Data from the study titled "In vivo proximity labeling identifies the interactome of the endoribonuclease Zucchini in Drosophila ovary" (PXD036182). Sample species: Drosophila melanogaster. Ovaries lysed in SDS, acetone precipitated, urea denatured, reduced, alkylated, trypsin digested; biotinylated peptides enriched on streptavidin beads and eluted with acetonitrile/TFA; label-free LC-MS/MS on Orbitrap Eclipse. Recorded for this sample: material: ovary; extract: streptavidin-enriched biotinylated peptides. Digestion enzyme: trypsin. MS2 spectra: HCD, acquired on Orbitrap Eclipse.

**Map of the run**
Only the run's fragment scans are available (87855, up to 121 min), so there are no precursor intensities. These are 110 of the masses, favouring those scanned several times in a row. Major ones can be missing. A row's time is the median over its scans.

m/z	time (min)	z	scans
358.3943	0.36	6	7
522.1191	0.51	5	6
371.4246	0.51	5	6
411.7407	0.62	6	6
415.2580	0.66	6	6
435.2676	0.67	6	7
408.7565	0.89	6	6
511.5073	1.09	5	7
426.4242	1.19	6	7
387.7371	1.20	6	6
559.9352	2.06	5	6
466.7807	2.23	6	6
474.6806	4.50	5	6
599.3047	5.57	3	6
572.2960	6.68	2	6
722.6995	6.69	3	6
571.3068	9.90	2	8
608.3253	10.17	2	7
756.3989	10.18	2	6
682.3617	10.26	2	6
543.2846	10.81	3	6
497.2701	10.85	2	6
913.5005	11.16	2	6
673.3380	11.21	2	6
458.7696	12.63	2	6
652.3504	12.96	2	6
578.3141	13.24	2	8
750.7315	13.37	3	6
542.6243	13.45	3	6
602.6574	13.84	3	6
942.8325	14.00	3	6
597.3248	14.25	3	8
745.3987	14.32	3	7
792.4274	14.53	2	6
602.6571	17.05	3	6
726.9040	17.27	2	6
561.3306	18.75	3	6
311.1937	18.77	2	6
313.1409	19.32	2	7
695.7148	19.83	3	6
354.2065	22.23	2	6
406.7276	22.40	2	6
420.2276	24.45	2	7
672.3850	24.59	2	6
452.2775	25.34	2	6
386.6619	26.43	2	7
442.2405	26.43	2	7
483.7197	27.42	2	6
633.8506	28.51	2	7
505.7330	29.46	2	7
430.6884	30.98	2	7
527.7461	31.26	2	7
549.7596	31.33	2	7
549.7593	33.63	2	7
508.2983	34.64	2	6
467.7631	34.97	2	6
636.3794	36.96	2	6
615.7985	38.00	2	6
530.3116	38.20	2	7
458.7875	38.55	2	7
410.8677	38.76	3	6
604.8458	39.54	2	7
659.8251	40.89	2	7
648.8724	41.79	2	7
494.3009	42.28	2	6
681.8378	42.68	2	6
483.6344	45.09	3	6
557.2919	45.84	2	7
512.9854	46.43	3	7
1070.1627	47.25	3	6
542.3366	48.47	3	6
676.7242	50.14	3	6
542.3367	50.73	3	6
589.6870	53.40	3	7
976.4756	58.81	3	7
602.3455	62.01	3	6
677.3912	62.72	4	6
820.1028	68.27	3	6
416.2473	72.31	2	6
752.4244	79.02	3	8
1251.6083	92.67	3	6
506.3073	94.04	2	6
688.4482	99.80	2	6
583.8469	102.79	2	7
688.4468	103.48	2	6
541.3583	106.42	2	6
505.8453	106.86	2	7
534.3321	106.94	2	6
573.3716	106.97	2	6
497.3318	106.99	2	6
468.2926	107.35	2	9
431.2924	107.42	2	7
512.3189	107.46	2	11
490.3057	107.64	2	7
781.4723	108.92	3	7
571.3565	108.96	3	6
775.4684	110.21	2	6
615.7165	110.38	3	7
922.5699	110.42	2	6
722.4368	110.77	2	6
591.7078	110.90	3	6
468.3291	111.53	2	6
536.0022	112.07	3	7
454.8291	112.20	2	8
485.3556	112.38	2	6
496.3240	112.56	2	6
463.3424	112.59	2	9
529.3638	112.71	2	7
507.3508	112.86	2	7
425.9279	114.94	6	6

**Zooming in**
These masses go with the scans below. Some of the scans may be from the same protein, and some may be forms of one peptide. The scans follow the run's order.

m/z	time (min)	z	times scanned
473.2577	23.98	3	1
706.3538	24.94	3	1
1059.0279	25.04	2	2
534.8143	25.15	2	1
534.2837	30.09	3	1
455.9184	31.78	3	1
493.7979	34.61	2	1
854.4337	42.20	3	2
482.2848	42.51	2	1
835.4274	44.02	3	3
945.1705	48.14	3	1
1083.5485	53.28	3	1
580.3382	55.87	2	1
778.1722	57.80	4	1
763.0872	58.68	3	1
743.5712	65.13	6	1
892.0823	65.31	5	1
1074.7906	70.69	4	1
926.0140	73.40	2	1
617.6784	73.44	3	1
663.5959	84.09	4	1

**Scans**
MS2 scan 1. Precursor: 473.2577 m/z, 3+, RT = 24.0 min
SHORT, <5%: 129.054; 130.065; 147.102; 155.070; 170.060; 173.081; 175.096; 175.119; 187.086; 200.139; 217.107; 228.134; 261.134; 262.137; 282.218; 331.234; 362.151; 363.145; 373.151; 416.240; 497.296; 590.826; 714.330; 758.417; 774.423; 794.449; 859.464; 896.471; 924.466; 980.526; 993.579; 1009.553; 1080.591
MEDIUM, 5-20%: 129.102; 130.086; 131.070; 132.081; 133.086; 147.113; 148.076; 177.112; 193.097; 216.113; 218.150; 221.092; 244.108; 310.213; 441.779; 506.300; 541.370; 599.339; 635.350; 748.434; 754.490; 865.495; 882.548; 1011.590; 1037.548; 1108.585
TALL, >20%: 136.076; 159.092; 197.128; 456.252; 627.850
Best candidate: YGWEQGRPLLAK
ID confidence: 99%
Assignments: {"147.113": "y1 +K", "218.150": "y2 +A", "331.234": "y3 +L", "541.370": "y5 +PL", "754.490": "y7 +GR", "882.548": "y8 +Q", "441.779": "y8^2", "1011.590": "y9 +E", "506.300": "y9^2", "599.339": "y10^2 +W", "627.850": "y11^2 +G", "221.092": "b2 +YG", "129.102": "y1-H2O", "130.086": "y1-NH3", "200.139": "y2-H2O", "993.579": "y9-H2O", "497.296": "y9-H2O^2", "590.826": "y10-NH3^2", "193.097": "a2", "216.113": "internal GW-CO", "244.108": "internal GW", "373.151": "internal GWE", "136.076": "imm Y", "159.092": "imm W"}

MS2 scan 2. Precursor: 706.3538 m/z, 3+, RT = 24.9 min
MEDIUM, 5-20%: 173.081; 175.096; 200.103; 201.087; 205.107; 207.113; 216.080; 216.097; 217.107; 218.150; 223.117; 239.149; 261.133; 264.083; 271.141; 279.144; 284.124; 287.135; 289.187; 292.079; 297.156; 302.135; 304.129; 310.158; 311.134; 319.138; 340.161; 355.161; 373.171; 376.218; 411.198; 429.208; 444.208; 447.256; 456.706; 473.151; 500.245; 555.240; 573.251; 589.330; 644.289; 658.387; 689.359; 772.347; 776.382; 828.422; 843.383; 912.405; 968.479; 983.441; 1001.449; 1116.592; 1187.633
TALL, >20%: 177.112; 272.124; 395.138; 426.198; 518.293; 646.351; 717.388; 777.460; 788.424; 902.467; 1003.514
Best candidate: AAETAEAQASALTNAAGAAASAAK
ID confidence: 99%
Assignments: {"218.150": "y2 +AK", "289.187": "y3 +A", "376.218": "y4 +S", "447.256": "y5 +A", "518.293": "y6 +A", "589.330": "y7 +A", "646.351": "y8 +G", "717.388": "y9 +A", "788.424": "y10 +A", "902.467": "y11 +N", "1003.514": "y12 +T", "1116.592": "y13 +L", "1187.633": "y14 +A", "272.124": "b3 +AAE", "373.171": "b4 +T", "444.208": "b5 +A", "573.251": "b6 +E", "644.289": "b7 +A", "772.347": "b8 +Q", "843.383": "b9 +A", "1001.449": "b11 +SA", "828.422": "y19-H2O^2", "355.161": "b4-H2O", "426.198": "b5-H2O", "555.240": "b6-H2O", "912.405": "b10-H2O", "983.441": "b11-H2O", "200.103": "internal AQ", "201.087": "internal AE", "216.097": "internal TN", "271.141": "internal AQA", "284.124": "internal AET-H2O", "287.135": "internal QAS", "302.135": "internal AET"}

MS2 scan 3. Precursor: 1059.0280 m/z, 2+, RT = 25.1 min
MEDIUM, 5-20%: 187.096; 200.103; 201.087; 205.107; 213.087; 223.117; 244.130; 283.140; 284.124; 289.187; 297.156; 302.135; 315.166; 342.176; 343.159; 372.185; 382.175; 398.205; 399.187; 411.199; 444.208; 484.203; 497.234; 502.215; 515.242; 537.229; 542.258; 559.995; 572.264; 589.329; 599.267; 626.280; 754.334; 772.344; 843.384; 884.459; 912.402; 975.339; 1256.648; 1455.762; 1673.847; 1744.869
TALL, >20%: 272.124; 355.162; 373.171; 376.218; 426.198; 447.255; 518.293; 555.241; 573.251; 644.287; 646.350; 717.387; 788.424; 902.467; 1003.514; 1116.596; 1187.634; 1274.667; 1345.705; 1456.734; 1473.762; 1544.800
The same neutral mass as scan 2, at another charge and at about the same time. Recurring here: that scan's y7, y8, y9, y10, y11, y12, y13 and y14.
Best candidate: AAETAEAQASALTNAAGAAASAAK
ID confidence: 99%
Assignments: {"289.187": "y3 +AAK", "376.218": "y4 +S", "447.255": "y5 +A", "518.293": "y6 +A", "589.329": "y7 +A", "646.350": "y8 +G", "717.387": "y9 +A", "788.424": "y10 +A", "902.467": "y11 +N", "1003.514": "y12 +T", "1116.596": "y13 +L", "1187.634": "y14 +A", "1274.667": "y15 +S", "1345.705": "y16 +A", "1473.762": "y17 +Q", "1544.800": "y18 +A", "1673.847": "y19 +E", "1744.869": "y20 +A", "272.124": "b3 +AAE", "373.171": "b4 +T", "444.208": "b5 +A", "573.251": "b6 +E", "644.287": "b7 +A", "772.344": "b8 +Q", "843.384": "b9 +A", "884.459": "y11-H2O", "1256.648": "y15-H2O", "1455.762": "y17-H2O", "1456.734": "y17-NH3", "355.162": "b4-H2O", "426.198": "b5-H2O", "555.241": "b6-H2O", "626.280": "b7-H2O", "754.334": "b8-H2O", "912.402": "b10-H2O", "244.130": "a3", "200.103": "internal AQ", "201.087": "internal AE", "284.124": "internal AET-H2O", "302.135": "internal AET"}

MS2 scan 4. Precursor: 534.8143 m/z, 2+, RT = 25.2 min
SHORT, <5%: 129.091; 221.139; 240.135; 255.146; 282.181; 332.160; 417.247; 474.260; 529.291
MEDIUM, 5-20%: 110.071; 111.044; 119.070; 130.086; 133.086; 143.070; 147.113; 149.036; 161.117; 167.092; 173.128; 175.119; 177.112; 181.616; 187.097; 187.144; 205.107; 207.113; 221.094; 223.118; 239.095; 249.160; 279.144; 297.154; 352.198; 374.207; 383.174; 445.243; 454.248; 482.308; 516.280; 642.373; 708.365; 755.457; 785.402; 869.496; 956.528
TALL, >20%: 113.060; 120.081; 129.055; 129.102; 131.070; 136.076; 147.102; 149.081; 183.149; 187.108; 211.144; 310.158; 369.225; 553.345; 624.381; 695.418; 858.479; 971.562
Best candidate: PLYAAALPPR
ID confidence: 99%
Assignments: {"175.119": "y1 +R", "369.225": "y3 +PP", "482.308": "y4 +L", "553.345": "y5 +A", "624.381": "y6 +A", "695.418": "y7 +A", "858.479": "y8 +Y", "971.562": "y9 +L", "211.144": "b2 +PL", "374.207": "b3 +Y", "445.243": "b4 +A", "516.280": "b5 +A", "255.146": "y2-NH3", "352.198": "y3-NH3", "183.149": "a2", "417.247": "a4", "282.181": "internal ALP", "136.076": "imm Y"}

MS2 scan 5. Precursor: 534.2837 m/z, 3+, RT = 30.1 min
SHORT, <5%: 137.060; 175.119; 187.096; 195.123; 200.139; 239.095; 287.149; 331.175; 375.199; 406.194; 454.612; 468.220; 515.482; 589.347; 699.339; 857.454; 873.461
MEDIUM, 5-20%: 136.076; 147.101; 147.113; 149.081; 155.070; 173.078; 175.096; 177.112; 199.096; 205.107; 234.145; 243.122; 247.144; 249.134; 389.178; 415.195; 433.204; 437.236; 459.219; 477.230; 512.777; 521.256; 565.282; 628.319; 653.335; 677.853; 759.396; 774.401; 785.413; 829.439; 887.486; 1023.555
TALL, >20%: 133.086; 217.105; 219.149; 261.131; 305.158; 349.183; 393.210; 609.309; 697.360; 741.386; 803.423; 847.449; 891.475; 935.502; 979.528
Best candidate: FVVGSSHIYLYTSK
ID confidence: 90%
Assignments: {"147.113": "y1 +K", "234.145": "y2 +S", "774.401": "y6", "887.486": "y7 +I", "512.777": "y8^2 +H", "628.319": "y11^2 +GSS", "677.853": "y12^2 +V", "247.144": "b2 +FV", "219.149": "a2", "136.076": "imm Y"}

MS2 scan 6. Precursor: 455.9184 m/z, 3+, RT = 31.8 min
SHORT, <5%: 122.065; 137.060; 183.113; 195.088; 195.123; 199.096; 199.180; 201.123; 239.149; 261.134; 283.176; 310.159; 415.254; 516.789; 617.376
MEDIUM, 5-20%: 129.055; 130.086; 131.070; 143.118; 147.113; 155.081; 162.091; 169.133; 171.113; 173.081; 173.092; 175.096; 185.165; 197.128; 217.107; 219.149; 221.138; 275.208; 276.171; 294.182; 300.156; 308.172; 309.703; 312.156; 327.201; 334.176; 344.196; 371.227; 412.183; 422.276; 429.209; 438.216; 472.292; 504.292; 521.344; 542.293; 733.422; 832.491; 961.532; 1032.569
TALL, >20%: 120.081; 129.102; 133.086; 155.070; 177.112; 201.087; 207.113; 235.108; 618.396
Best candidate: SFVAEVDPVFKK
ID confidence: 99%
Assignments: {"147.113": "y1 +K", "275.208": "y2 +K", "422.276": "y3 +F", "521.344": "y4 +V", "618.396": "y5 +P", "309.703": "y5^2", "733.422": "y6 +D", "832.491": "y7 +V", "961.532": "y8 +E", "1032.569": "y9 +A", "516.789": "y9^2", "235.108": "b2 +SF", "334.176": "b3 +V", "129.102": "y1-H2O", "130.086": "y1-NH3", "207.113": "a2", "300.156": "internal VAE", "312.156": "internal VDP", "344.196": "internal PVF", "472.292": "internal PVFK", "120.081": "imm F"}

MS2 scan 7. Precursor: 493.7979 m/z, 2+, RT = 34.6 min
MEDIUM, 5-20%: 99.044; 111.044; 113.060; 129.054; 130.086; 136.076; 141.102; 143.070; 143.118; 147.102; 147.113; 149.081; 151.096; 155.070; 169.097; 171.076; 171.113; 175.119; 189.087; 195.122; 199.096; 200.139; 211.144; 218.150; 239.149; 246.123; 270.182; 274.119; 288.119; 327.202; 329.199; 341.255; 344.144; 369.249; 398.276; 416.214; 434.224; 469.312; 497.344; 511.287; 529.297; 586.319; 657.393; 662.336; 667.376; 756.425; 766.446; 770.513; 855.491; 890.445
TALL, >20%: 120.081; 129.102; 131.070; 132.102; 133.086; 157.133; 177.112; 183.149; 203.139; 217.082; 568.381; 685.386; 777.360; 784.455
Best candidate: TDAKLGVVAI
ID confidence: 99%
Assignments: {"132.102": "y1 +I", "203.139": "y2 +A", "770.513": "y8", "217.082": "b2 +TD", "288.119": "b3 +A", "416.214": "b4 +K", "529.297": "b5 +L", "586.319": "b6 +G", "685.386": "b7 +V", "784.455": "b8 +V", "855.491": "b9 +A", "511.287": "b5-H2O", "667.376": "b7-H2O", "766.446": "b8-H2O", "189.087": "a2", "657.393": "a7", "270.182": "internal LGV", "327.202": "internal GVVA", "369.249": "internal LGVV", "398.276": "internal KLGV"}

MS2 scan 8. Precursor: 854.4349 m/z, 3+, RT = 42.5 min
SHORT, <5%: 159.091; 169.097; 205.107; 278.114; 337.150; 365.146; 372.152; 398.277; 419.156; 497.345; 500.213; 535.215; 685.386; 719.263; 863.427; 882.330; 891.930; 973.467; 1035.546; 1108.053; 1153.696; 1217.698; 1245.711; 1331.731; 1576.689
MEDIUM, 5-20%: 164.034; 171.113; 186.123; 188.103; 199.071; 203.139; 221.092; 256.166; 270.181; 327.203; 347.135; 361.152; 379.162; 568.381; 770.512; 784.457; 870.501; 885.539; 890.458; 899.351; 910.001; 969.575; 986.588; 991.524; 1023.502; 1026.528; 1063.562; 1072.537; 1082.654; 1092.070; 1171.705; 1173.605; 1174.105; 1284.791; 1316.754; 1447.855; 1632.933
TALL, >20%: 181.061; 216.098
Best candidate: SQYGGSYGENAYLK[Carbamidomethyl]TDAKLGVVAI
ID confidence: 90%
Assignments: {"203.139": "y2 +AI", "770.512": "y8", "885.539": "y9 +D", "986.588": "y10 +T", "1171.705": "y11 +K[Carbamidomethyl]", "1284.791": "y12 +L", "1447.855": "y13 +Y", "1632.933": "y15 +NA", "910.001": "y17^2 +GE", "1063.562": "y20^2 +GSY", "1092.070": "y21^2 +G", "1173.605": "y22^2 +Y", "216.098": "b2 +SQ", "379.162": "b3 +Y", "1153.696": "y11-H2O", "1026.528": "y19-NH3^2", "199.071": "b2-NH3", "361.152": "b3-H2O", "419.156": "b4-NH3", "188.103": "a2", "171.113": "internal LG", "221.092": "internal YG", "256.166": "internal GVV", "270.181": "internal LGV", "278.114": "internal YGG", "327.203": "internal GVVA", "365.146": "internal YGGS", "372.152": "internal GENA", "398.277": "internal KLGV", "1174.105": "y22^2+i"}

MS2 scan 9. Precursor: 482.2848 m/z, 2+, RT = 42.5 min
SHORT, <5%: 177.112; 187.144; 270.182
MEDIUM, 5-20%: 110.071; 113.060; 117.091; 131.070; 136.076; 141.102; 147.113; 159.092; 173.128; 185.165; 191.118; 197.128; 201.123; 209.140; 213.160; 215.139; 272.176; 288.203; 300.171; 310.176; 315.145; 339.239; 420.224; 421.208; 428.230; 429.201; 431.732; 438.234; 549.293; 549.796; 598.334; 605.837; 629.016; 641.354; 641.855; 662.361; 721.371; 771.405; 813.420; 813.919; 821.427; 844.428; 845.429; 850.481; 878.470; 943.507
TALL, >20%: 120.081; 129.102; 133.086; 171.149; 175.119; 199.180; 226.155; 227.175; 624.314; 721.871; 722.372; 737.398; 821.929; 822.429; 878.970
Best candidate: LLIWQYK
ID confidence: 95%
Assignments: {"147.113": "y1 +K", "310.176": "y2 +Y", "438.234": "y3 +Q", "624.314": "y4 +W", "737.398": "y5 +I", "850.481": "y6 +L", "227.175": "b2 +LL", "129.102": "y1-H2O", "420.224": "y3-H2O", "421.208": "y3-NH3", "199.180": "a2", "428.230": "internal IWQ", "136.076": "imm Y", "159.092": "imm W"}

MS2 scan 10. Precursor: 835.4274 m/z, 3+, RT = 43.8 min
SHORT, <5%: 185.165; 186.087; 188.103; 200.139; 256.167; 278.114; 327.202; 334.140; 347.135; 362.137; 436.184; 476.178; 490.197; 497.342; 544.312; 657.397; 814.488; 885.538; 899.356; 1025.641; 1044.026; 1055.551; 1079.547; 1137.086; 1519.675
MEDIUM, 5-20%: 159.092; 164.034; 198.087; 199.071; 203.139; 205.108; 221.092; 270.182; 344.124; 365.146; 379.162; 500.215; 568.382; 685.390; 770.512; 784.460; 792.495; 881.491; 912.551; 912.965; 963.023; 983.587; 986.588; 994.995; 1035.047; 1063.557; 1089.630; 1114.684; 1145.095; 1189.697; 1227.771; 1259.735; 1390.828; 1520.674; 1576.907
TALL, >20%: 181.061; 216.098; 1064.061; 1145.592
Compared with scan 8, the neutral mass is about 57.02 Da lighter. The peaks in common include that scan's b2, b3, y2, y8, y9 and y10. Moved by the same mass, divided by the ion's charge: scan 8's y11 to 1114.684, y12 to 1227.771, y13 to 1390.828, y17^2 to 881.491, y20^2 to 1035.047.
Best candidate: SQYGGSYGENAYLKTDAKLGVVAI
ID confidence: 99%
Assignments: {"203.139": "y2 +AI", "770.512": "y8", "885.538": "y9 +D", "986.588": "y10 +T", "1114.684": "y11 +K", "1227.771": "y12 +L", "1390.828": "y13 +Y", "881.491": "y17^2", "963.023": "y18^2 +Y", "1035.047": "y20^2 +GS", "1063.557": "y21^2 +G", "1145.095": "y22^2 +Y", "216.098": "b2 +SQ", "379.162": "b3 +Y", "436.184": "b4 +G", "198.087": "b2-H2O", "199.071": "b2-NH3", "362.137": "b3-NH3", "476.178": "b5-NH3", "188.103": "a2", "186.087": "internal NA", "200.139": "internal AK", "221.092": "internal YG", "256.167": "internal GVV", "270.182": "internal LGV", "278.114": "internal YGG", "327.202": "internal GVVA", "365.146": "internal YGGS", "1064.061": "y21^2+i", "1145.592": "y22^2+i"}

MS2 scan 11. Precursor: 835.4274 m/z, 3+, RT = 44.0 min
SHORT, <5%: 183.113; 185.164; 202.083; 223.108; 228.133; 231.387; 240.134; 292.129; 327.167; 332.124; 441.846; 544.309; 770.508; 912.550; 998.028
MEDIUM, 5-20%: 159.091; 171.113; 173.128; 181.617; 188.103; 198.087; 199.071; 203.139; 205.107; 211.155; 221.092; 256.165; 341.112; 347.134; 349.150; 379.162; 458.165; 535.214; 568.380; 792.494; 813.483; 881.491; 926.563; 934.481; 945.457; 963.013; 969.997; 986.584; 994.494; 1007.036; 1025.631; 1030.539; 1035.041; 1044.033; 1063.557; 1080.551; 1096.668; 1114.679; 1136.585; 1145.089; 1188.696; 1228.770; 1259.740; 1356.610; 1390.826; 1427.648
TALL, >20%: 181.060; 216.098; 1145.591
The same precursor as scan 10 and at about the same time. The peaks in common include scan 10's y10, y11, y13, y17^2, y18^2, y20^2, y21^2 and y22^2.
Best candidate: SQYGGSYGENAYLKTDAKLGVVAI
ID confidence: 90%
Assignments: {"203.139": "y2 +AI", "770.508": "y8", "986.584": "y10 +TD", "1114.679": "y11 +K", "1390.826": "y13 +YL", "881.491": "y17^2", "963.013": "y18^2 +Y", "1035.041": "y20^2 +GS", "1063.557": "y21^2 +G", "1145.089": "y22^2 +Y", "216.098": "b2 +SQ", "379.162": "b3 +Y", "1096.668": "y11-H2O", "998.028": "y19-NH3^2", "1136.585": "y22-NH3^2", "198.087": "b2-H2O", "199.071": "b2-NH3", "188.103": "a2", "171.113": "internal LG", "202.083": "internal GGS", "221.092": "internal YG", "256.165": "internal GVV", "292.129": "internal QY", "349.150": "internal QYG", "1145.591": "y22^2+i"}

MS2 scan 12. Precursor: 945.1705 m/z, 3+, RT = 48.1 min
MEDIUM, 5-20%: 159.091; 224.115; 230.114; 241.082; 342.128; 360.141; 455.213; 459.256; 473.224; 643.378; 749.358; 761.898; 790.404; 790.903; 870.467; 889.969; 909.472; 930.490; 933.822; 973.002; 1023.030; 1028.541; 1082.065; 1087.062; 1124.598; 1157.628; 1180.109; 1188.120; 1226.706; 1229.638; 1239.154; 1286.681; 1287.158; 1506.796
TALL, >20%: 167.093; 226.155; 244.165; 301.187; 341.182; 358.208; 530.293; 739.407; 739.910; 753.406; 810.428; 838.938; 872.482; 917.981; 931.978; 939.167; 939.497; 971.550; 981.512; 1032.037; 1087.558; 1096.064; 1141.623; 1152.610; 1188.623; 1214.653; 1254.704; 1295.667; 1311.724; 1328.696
Best candidate: SFDAQVQVSEGLYRIGGGVNLLATNPK
ID confidence: 60%
Assignments: {"244.165": "y2 +PK", "358.208": "y3 +N", "459.256": "y4 +T", "530.293": "y5 +A", "643.378": "y6 +L", "1096.064": "b21^2", "1152.610": "b22^2 +L", "1188.120": "b23^2 +A", "1295.667": "b25^2 +TN", "226.155": "y2-H2O", "341.182": "y3-NH3", "1087.062": "b21-H2O^2", "1087.558": "b21-NH3^2", "1229.638": "b24-H2O^2", "1287.158": "b25-NH3^2", "939.167": "p-H2O^3", "939.497": "p-NH3^3", "1188.623": "b23^2+i"}

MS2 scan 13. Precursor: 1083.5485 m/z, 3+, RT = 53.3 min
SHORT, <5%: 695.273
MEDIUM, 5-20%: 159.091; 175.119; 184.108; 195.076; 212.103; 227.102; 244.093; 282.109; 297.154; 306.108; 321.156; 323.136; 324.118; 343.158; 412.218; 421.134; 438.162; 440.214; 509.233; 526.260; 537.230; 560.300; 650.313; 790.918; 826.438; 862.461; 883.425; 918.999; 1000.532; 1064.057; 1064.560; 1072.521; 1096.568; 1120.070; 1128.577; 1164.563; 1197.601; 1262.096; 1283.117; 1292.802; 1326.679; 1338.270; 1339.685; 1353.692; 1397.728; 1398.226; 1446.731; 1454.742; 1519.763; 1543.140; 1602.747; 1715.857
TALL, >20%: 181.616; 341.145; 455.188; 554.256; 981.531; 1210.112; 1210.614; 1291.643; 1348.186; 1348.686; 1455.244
Best candidate: NPENVLYYEQYIAARQVTDSSAVVSIYR
ID confidence: 99%
Assignments: {"175.119": "y1 +R", "981.531": "y9", "1096.568": "y10 +D", "1197.601": "y11 +T", "790.918": "y14^2 +RQV", "826.438": "y15^2 +A", "1064.057": "y19^2", "1128.577": "y20^2 +E", "1210.112": "y21^2 +Y", "1291.643": "y22^2 +Y", "1348.186": "y23^2 +L", "1397.728": "y24^2 +V", "1454.742": "y25^2 +N", "212.103": "b2 +NP", "341.145": "b3 +E", "455.188": "b4 +N", "554.256": "b5 +V", "321.156": "y2-NH3", "1120.070": "y20-NH3^2", "1283.117": "y22-NH3^2", "1339.685": "y23-NH3^2", "195.076": "b2-NH3", "323.136": "b3-H2O", "324.118": "b3-NH3", "438.162": "b4-NH3", "537.230": "b5-NH3", "650.313": "b6-NH3", "184.108": "a2", "526.260": "a5", "227.102": "internal PE", "244.093": "internal EN", "343.158": "internal ENV", "440.214": "internal LYY", "1064.560": "y19^2+i", "1210.614": "y21^2+i", "1348.686": "y23^2+i", "1398.226": "y24^2+i", "1455.244": "y25^2+i"}

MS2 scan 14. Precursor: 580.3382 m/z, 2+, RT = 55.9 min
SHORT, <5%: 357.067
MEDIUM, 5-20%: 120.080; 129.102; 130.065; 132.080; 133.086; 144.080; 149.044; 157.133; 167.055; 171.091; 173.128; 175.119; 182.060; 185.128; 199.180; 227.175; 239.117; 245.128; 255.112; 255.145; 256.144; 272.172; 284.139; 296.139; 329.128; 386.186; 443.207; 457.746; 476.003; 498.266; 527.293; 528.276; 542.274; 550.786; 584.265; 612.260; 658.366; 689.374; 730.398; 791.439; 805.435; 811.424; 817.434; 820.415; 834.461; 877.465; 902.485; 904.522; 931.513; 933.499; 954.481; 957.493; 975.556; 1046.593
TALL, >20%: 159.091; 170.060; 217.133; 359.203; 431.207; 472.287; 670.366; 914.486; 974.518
Best candidate: LLLMLQC[Carbamidomethyl]IR
ID confidence: 90%
Assignments: {"175.119": "y1 +R", "689.374": "y5", "820.415": "y6 +M", "933.499": "y7 +L", "227.175": "b2 +LL", "431.207": "y3-NH3", "199.180": "a2"}

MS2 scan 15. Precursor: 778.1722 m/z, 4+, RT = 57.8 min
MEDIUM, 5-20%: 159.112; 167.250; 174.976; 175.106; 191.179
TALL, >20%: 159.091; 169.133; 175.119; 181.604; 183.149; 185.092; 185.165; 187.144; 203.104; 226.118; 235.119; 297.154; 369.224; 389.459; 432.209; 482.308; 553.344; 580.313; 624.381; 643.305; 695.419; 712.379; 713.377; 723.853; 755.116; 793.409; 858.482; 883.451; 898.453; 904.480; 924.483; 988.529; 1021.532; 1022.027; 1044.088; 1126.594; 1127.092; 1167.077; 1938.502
Relative to scan 4, the neutral mass is about 2041.05 Da heavier. Recurring here: scan 4's y1, y3, y4, y5, y6, y7 and y8.
Best candidate: YGWEQGRPLLAKPYGPLDPLYAAALPPR
ID confidence: 90%
Assignments: {"175.119": "y1 +R", "369.224": "y3 +PP", "482.308": "y4 +L", "553.344": "y5 +A", "624.381": "y6 +A", "695.419": "y7 +A", "858.482": "y8 +Y", "1021.532": "b18^2", "1126.594": "b20^2 +PL", "643.305": "internal PYGPLD", "159.091": "imm W", "1022.027": "b18^2+i", "1127.092": "b20^2+i"}

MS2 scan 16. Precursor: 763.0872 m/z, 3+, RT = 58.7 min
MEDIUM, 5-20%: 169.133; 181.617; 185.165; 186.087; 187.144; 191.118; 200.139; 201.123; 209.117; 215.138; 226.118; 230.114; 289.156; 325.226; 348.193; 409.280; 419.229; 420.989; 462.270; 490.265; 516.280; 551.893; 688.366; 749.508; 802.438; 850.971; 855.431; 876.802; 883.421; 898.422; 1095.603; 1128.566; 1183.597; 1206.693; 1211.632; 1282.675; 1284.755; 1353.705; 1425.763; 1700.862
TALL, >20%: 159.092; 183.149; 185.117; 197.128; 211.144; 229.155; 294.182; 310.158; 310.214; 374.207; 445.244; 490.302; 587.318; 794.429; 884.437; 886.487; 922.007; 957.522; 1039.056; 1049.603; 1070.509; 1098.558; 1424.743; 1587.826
Relative to scan 4, this peptide measures about 1218.63 Da heavier. Shared peaks include scan 4's b2, b3, b4 and b5.
Best candidate: PLYAAALPPRSFVAEVDPVFK
ID confidence: 99%
Assignments: {"294.182": "y2 +FK", "197.128": "y3^2 +V", "490.302": "y4 +P", "794.429": "y14^2", "850.971": "y15^2 +L", "886.487": "y16^2 +A", "922.007": "y17^2 +A", "957.522": "y18^2 +A", "1039.056": "y19^2 +Y", "1095.603": "y20^2 +L", "211.144": "b2 +PL", "374.207": "b3 +Y", "445.244": "b4 +A", "516.280": "b5 +A", "587.318": "b6 +A", "688.366": "y12-H2O^2", "183.149": "a2", "348.193": "internal LYA", "419.229": "internal LYAA"}

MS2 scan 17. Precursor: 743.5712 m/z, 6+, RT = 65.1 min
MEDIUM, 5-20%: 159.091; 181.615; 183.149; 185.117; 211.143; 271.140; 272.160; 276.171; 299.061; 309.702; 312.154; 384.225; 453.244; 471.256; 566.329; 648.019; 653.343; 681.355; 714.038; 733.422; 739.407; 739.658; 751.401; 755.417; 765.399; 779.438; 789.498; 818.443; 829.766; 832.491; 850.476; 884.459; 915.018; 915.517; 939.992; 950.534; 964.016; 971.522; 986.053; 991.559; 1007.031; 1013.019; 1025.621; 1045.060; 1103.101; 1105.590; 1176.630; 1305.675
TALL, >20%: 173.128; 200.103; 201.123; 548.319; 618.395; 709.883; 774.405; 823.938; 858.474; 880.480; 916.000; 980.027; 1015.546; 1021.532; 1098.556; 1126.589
Compared with scan 6, this peptide measures about 3090.65 Da heavier. Recurring here: scan 6's y5, y5^2, y6 and y7.
Best candidate: YGWEQGRPLLAKPYGPLDPLYAAALPPRSFVAEVDPVFKK
ID confidence: 90%
Assignments: {"618.395": "y5", "309.702": "y5^2", "733.422": "y6 +D", "832.491": "y7 +V", "566.329": "y10^2 +VAE", "858.474": "y15^2", "915.018": "y16^2 +L", "950.534": "y17^2 +A", "986.053": "y18^2 +A", "1103.101": "y20^2 +YA", "964.016": "b17^2", "1021.532": "b18^2 +D", "681.355": "b18^3", "1126.589": "b20^2 +PL", "751.401": "b20^3", "1015.546": "y9-NH3", "1013.019": "b18-NH3^2", "1305.675": "b24-H2O^2", "312.154": "internal VDP", "159.091": "imm W", "915.517": "y16^2+i"}

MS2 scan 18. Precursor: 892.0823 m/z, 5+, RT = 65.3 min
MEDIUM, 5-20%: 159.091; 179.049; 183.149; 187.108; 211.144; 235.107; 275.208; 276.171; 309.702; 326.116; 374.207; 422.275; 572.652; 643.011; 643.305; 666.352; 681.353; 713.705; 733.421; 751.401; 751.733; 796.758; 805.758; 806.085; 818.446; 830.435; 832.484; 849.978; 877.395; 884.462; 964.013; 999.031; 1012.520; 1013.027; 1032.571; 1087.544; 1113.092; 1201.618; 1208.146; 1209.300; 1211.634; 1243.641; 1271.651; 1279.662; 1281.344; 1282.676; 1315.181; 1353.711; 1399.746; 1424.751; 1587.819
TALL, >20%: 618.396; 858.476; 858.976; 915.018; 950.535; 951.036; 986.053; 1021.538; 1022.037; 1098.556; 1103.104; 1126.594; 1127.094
The same neutral mass as scan 17, in a different charge state and at about the same time. The peaks in common include scan 17's y5^2, y6, y7, y15^2, y16^2, y17^2, y18^2 and y20^2.
Best candidate: YGWEQGRPLLAKPYGPLDPLYAAALPPRSFVAEVDPVFKK
ID confidence: 99%
Assignments: {"275.208": "y2 +KK", "422.275": "y3 +F", "618.396": "y5 +PV", "309.702": "y5^2", "733.421": "y6 +D", "832.484": "y7 +V", "1032.571": "y9 +AE", "858.476": "y15^2", "572.652": "y15^3", "915.018": "y16^2 +L", "950.535": "y17^2 +A", "986.053": "y18^2 +A", "1103.104": "y20^2 +YA", "877.395": "b7", "1271.651": "b11", "1399.746": "b12 +K", "830.435": "b14^2 +PY", "964.013": "b17^2 +GPL", "643.011": "b17^3", "681.353": "b18^3 +D", "713.705": "b19^3 +P", "1126.594": "b20^2 +L", "751.401": "b20^3", "805.758": "b21^3 +Y", "1243.641": "b22^2 +A", "1012.520": "b18-H2O^2", "183.149": "internal PL-CO", "211.144": "internal PL", "235.107": "internal YA", "276.171": "internal FK", "374.207": "internal PLY", "643.305": "internal PYGPLD", "159.091": "imm W", "751.733": "b20^3+i", "858.976": "y15^2+i", "951.036": "y17^2+i", "1013.027": "b18-H2O^2+i", "1127.094": "b20^2+i"}

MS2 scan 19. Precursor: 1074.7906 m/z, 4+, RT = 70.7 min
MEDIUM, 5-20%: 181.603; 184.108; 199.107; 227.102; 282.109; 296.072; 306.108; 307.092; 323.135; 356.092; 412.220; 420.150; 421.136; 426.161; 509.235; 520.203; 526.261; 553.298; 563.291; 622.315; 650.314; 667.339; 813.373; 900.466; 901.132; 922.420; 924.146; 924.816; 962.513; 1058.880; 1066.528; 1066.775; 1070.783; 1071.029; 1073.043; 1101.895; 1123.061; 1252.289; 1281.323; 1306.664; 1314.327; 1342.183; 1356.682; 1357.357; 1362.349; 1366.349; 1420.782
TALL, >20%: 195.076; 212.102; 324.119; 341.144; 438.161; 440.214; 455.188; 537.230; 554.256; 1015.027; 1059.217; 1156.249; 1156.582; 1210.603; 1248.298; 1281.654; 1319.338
Compared with scan 13, this peptide measures about 1047.51 Da heavier. Shared peaks include that scan's b2, b3, b4 and b5.
Best candidate: NPENVLYYEQYIAARQVTDSSAVVSIYRVFQEQYPR
ID confidence: 90%
Assignments: {"563.291": "y4", "1066.528": "y8", "1015.027": "y17^2", "1123.061": "y19^2 +TD", "900.466": "y23^3", "924.146": "y24^3 +A", "1058.880": "y27^3 +QYI", "1101.895": "y28^3 +E", "1156.249": "y29^3 +Y", "1210.603": "y30^3 +Y", "1248.298": "y31^3 +L", "1281.323": "y32^3 +V", "1319.338": "y33^3 +N", "1362.349": "y34^3 +E", "212.102": "b2 +NP", "341.144": "b3 +E", "455.188": "b4 +N", "554.256": "b5 +V", "667.339": "b6 +L", "962.513": "y16-H2O^2", "195.076": "b2-NH3", "323.135": "b3-H2O", "324.119": "b3-NH3", "438.161": "b4-NH3", "537.230": "b5-NH3", "650.314": "b6-NH3", "813.373": "b7-NH3", "184.108": "a2", "526.261": "a5", "199.107": "internal PE-CO", "227.102": "internal PE", "440.214": "internal LYY", "553.298": "internal PENVL", "1059.217": "y27^3+i", "1156.582": "y29^3+i", "1281.654": "y32^3+i"}

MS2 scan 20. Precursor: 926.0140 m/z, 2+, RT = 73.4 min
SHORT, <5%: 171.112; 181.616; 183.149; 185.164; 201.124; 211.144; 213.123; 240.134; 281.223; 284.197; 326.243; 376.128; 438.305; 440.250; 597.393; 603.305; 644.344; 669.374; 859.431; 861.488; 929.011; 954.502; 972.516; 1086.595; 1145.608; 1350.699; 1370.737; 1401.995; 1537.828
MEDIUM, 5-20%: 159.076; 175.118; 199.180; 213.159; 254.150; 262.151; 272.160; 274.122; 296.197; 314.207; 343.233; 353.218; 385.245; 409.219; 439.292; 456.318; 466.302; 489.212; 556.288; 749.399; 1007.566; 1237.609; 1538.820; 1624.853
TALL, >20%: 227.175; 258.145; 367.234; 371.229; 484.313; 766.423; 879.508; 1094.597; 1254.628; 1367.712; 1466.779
Best candidate: ILSAVIC[Carbamidomethyl]SQLPLFFSR
ID confidence: 99%
Assignments: {"175.118": "y1 +R", "262.151": "y2 +S", "409.219": "y3 +F", "556.288": "y4 +F", "669.374": "y5 +L", "766.423": "y6 +P", "879.508": "y7 +L", "1007.566": "y8 +Q", "1094.597": "y9 +S", "1254.628": "y10 +C[Carbamidomethyl]", "1367.712": "y11 +I", "1466.779": "y12 +V", "1537.828": "y13 +A", "1624.853": "y14 +S", "227.175": "b2 +IL", "314.207": "b3 +S", "385.245": "b4 +A", "484.313": "b5 +V", "597.393": "b6 +I", "972.516": "b9 +C[Carbamidomethyl]SQ", "749.399": "y6-NH3", "1237.609": "y10-NH3", "296.197": "b3-H2O", "367.234": "b4-H2O", "466.302": "b5-H2O", "954.502": "b9-H2O", "199.180": "a2", "456.318": "a5", "159.076": "internal SA", "171.112": "internal AV", "183.149": "internal LP-CO", "185.164": "internal VI-CO", "201.124": "internal LS", "211.144": "internal LP", "213.159": "internal VI", "240.134": "internal SAV-H2O", "254.150": "internal LSA-H2O", "258.145": "internal SAV", "272.160": "internal LSA", "274.122": "internal IC[Carbamidomethyl]", "284.197": "internal AVI", "371.229": "internal LSAV", "376.128": "internal C[Carbamidomethyl]SQ", "489.212": "internal IC[Carbamidomethyl]SQ", "1538.820": "y13+i"}

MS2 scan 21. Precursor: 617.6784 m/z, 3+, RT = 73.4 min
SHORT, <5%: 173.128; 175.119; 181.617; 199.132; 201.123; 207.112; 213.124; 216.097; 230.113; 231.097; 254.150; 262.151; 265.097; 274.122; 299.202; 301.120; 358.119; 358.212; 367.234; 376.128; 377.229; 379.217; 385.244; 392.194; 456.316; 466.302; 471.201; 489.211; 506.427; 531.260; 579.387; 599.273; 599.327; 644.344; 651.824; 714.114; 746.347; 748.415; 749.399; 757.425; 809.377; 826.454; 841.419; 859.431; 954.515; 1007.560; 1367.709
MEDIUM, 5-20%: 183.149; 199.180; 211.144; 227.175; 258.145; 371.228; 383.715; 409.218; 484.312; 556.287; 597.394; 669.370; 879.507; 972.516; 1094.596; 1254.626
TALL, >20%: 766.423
Same neutral mass as scan 20, in a different charge state and at about the same time. The peaks in common include scan 20's y4, y5, y6, y7, y8, y9, y10 and y11.
Best candidate: ILSAVIC[Carbamidomethyl]SQLPLFFSR
ID confidence: 99%
Assignments: {"175.119": "y1 +R", "262.151": "y2 +S", "409.218": "y3 +F", "556.287": "y4 +F", "669.370": "y5 +L", "766.423": "y6 +P", "383.715": "y6^2", "879.507": "y7 +L", "1007.560": "y8 +Q", "1094.596": "y9 +S", "1254.626": "y10 +C[Carbamidomethyl]", "1367.709": "y11 +I", "227.175": "b2 +IL", "385.244": "b4 +SA", "484.312": "b5 +V", "597.394": "b6 +I", "757.425": "b7 +C[Carbamidomethyl]", "972.516": "b9 +SQ", "392.194": "y3-NH3", "748.415": "y6-H2O", "749.399": "y6-NH3", "367.234": "b4-H2O", "466.302": "b5-H2O", "579.387": "b6-H2O", "826.454": "b8-H2O", "954.515": "b9-H2O", "199.180": "a2", "456.316": "a5", "173.128": "internal LS-CO", "183.149": "internal LP-CO", "201.123": "internal LS", "211.144": "internal LP", "216.097": "internal SQ", "258.145": "internal SAV", "274.122": "internal IC[Carbamidomethyl]", "358.119": "internal C[Carbamidomethyl]SQ-H2O", "358.212": "internal PLF", "371.228": "internal LSAV", "376.128": "internal C[Carbamidomethyl]SQ", "489.211": "internal IC[Carbamidomethyl]SQ"}

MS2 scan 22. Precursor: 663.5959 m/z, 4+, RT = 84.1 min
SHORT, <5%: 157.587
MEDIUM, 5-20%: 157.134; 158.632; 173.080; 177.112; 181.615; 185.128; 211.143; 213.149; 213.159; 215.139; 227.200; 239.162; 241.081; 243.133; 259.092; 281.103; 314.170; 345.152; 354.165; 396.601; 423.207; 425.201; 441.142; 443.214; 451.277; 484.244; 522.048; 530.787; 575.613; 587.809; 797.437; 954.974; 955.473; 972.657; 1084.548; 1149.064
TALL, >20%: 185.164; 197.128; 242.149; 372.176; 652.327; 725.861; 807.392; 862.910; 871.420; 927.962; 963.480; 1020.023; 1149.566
Best candidate: AAVIEELALQYFENLTRSGHFSR
ID confidence: 99%
Assignments: {"530.787": "y9^2", "587.809": "y10^2 +N", "652.327": "y11^2 +E", "725.861": "y12^2 +F", "484.244": "y12^3", "807.392": "y13^2 +Y", "871.420": "y14^2 +Q", "927.962": "y15^2 +L", "963.480": "y16^2 +A", "1020.023": "y17^2 +L", "1084.548": "y18^2 +E", "1149.064": "y19^2 +E", "242.149": "b3 +AAV", "797.437": "b8", "862.910": "y14-NH3^2", "954.974": "y16-NH3^2", "157.134": "internal LA-CO", "185.128": "internal LA", "185.164": "internal VI-CO", "197.128": "internal LT-H2O", "213.159": "internal VI", "215.139": "internal LT", "241.081": "internal EE-H2O", "243.133": "internal IE", "259.092": "internal EE", "314.170": "internal ELA", "354.165": "internal IEE-H2O", "372.176": "internal IEE", "443.214": "internal EELA", "955.473": "y16-NH3^2+i", "1149.566": "y19^2+i"}

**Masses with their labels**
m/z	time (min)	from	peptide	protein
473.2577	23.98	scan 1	YGWEQGRPLLAK	Cp16
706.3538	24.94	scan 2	AAETAEAQASALTNAAGAAASAAK	Cp16
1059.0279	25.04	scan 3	AAETAEAQASALTNAAGAAASAAK	Cp16
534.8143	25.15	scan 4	PLYAAALPPR	Cp16
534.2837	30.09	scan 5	FVVGSSHIYLYTSK	Nup133
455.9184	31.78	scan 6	SFVAEVDPVFKK	Cp16
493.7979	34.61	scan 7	TDAKLGVVAI	Cp16
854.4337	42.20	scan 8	SQYGGSYGENAYLK[Carbamidomethyl]TDAKLGVVAI	Cp16
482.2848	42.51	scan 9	LLIWQYK	Nup133
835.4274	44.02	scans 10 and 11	SQYGGSYGENAYLKTDAKLGVVAI	Cp16
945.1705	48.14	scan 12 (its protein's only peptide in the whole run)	SFDAQVQVSEGLYRIGGGVNLLATNPK (uncertain)	Uncharacterized protein, isoform C (A8JQY2), if the peptide is right (rests on one peptide)
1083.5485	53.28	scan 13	NPENVLYYEQYIAARQVTDSSAVVSIYR	Naa15-16
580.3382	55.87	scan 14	LLLMLQC[Carbamidomethyl]IR	Naa15-16
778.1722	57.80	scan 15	YGWEQGRPLLAKPYGPLDPLYAAALPPR	Cp16
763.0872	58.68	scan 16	PLYAAALPPRSFVAEVDPVFK	Cp16
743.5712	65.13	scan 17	YGWEQGRPLLAKPYGPLDPLYAAALPPRSFVAEVDPVFKK	Cp16
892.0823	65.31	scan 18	YGWEQGRPLLAKPYGPLDPLYAAALPPRSFVAEVDPVFKK	Cp16
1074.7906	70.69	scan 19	NPENVLYYEQYIAARQVTDSSAVVSIYRVFQEQYPR	Naa15-16
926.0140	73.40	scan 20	ILSAVIC[Carbamidomethyl]SQLPLFFSR	Nup133
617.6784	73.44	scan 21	ILSAVIC[Carbamidomethyl]SQLPLFFSR	Nup133
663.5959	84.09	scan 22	AAVIEELALQYFENLTRSGHFSR	Naa15-16

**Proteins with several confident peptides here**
- Scans 1, 2, 3, 4, 6, 7, 8, 10, 11, 15, 16, 17 and 18: 9 peptides of Chorion protein S16 (Cp16, P22977). These scans cover residues 40-63 and 75-138 of its 138 residues.
- Scans 5, 9, 20 and 21: 3 peptides of Nuclear pore complex protein Nup133 (Nup133, Q9VCW3). These scans cover residues 124-130, 426-439 and 469-484 of its 1200 residues.
- Scans 13, 14, 19 and 22: 4 peptides of N(Alpha)-acetyltransferase 15/16, isoform A (Naa15-16, Q9VWI2). These scans cover residues 254-289, 339-361 and 693-701 of its 890 residues.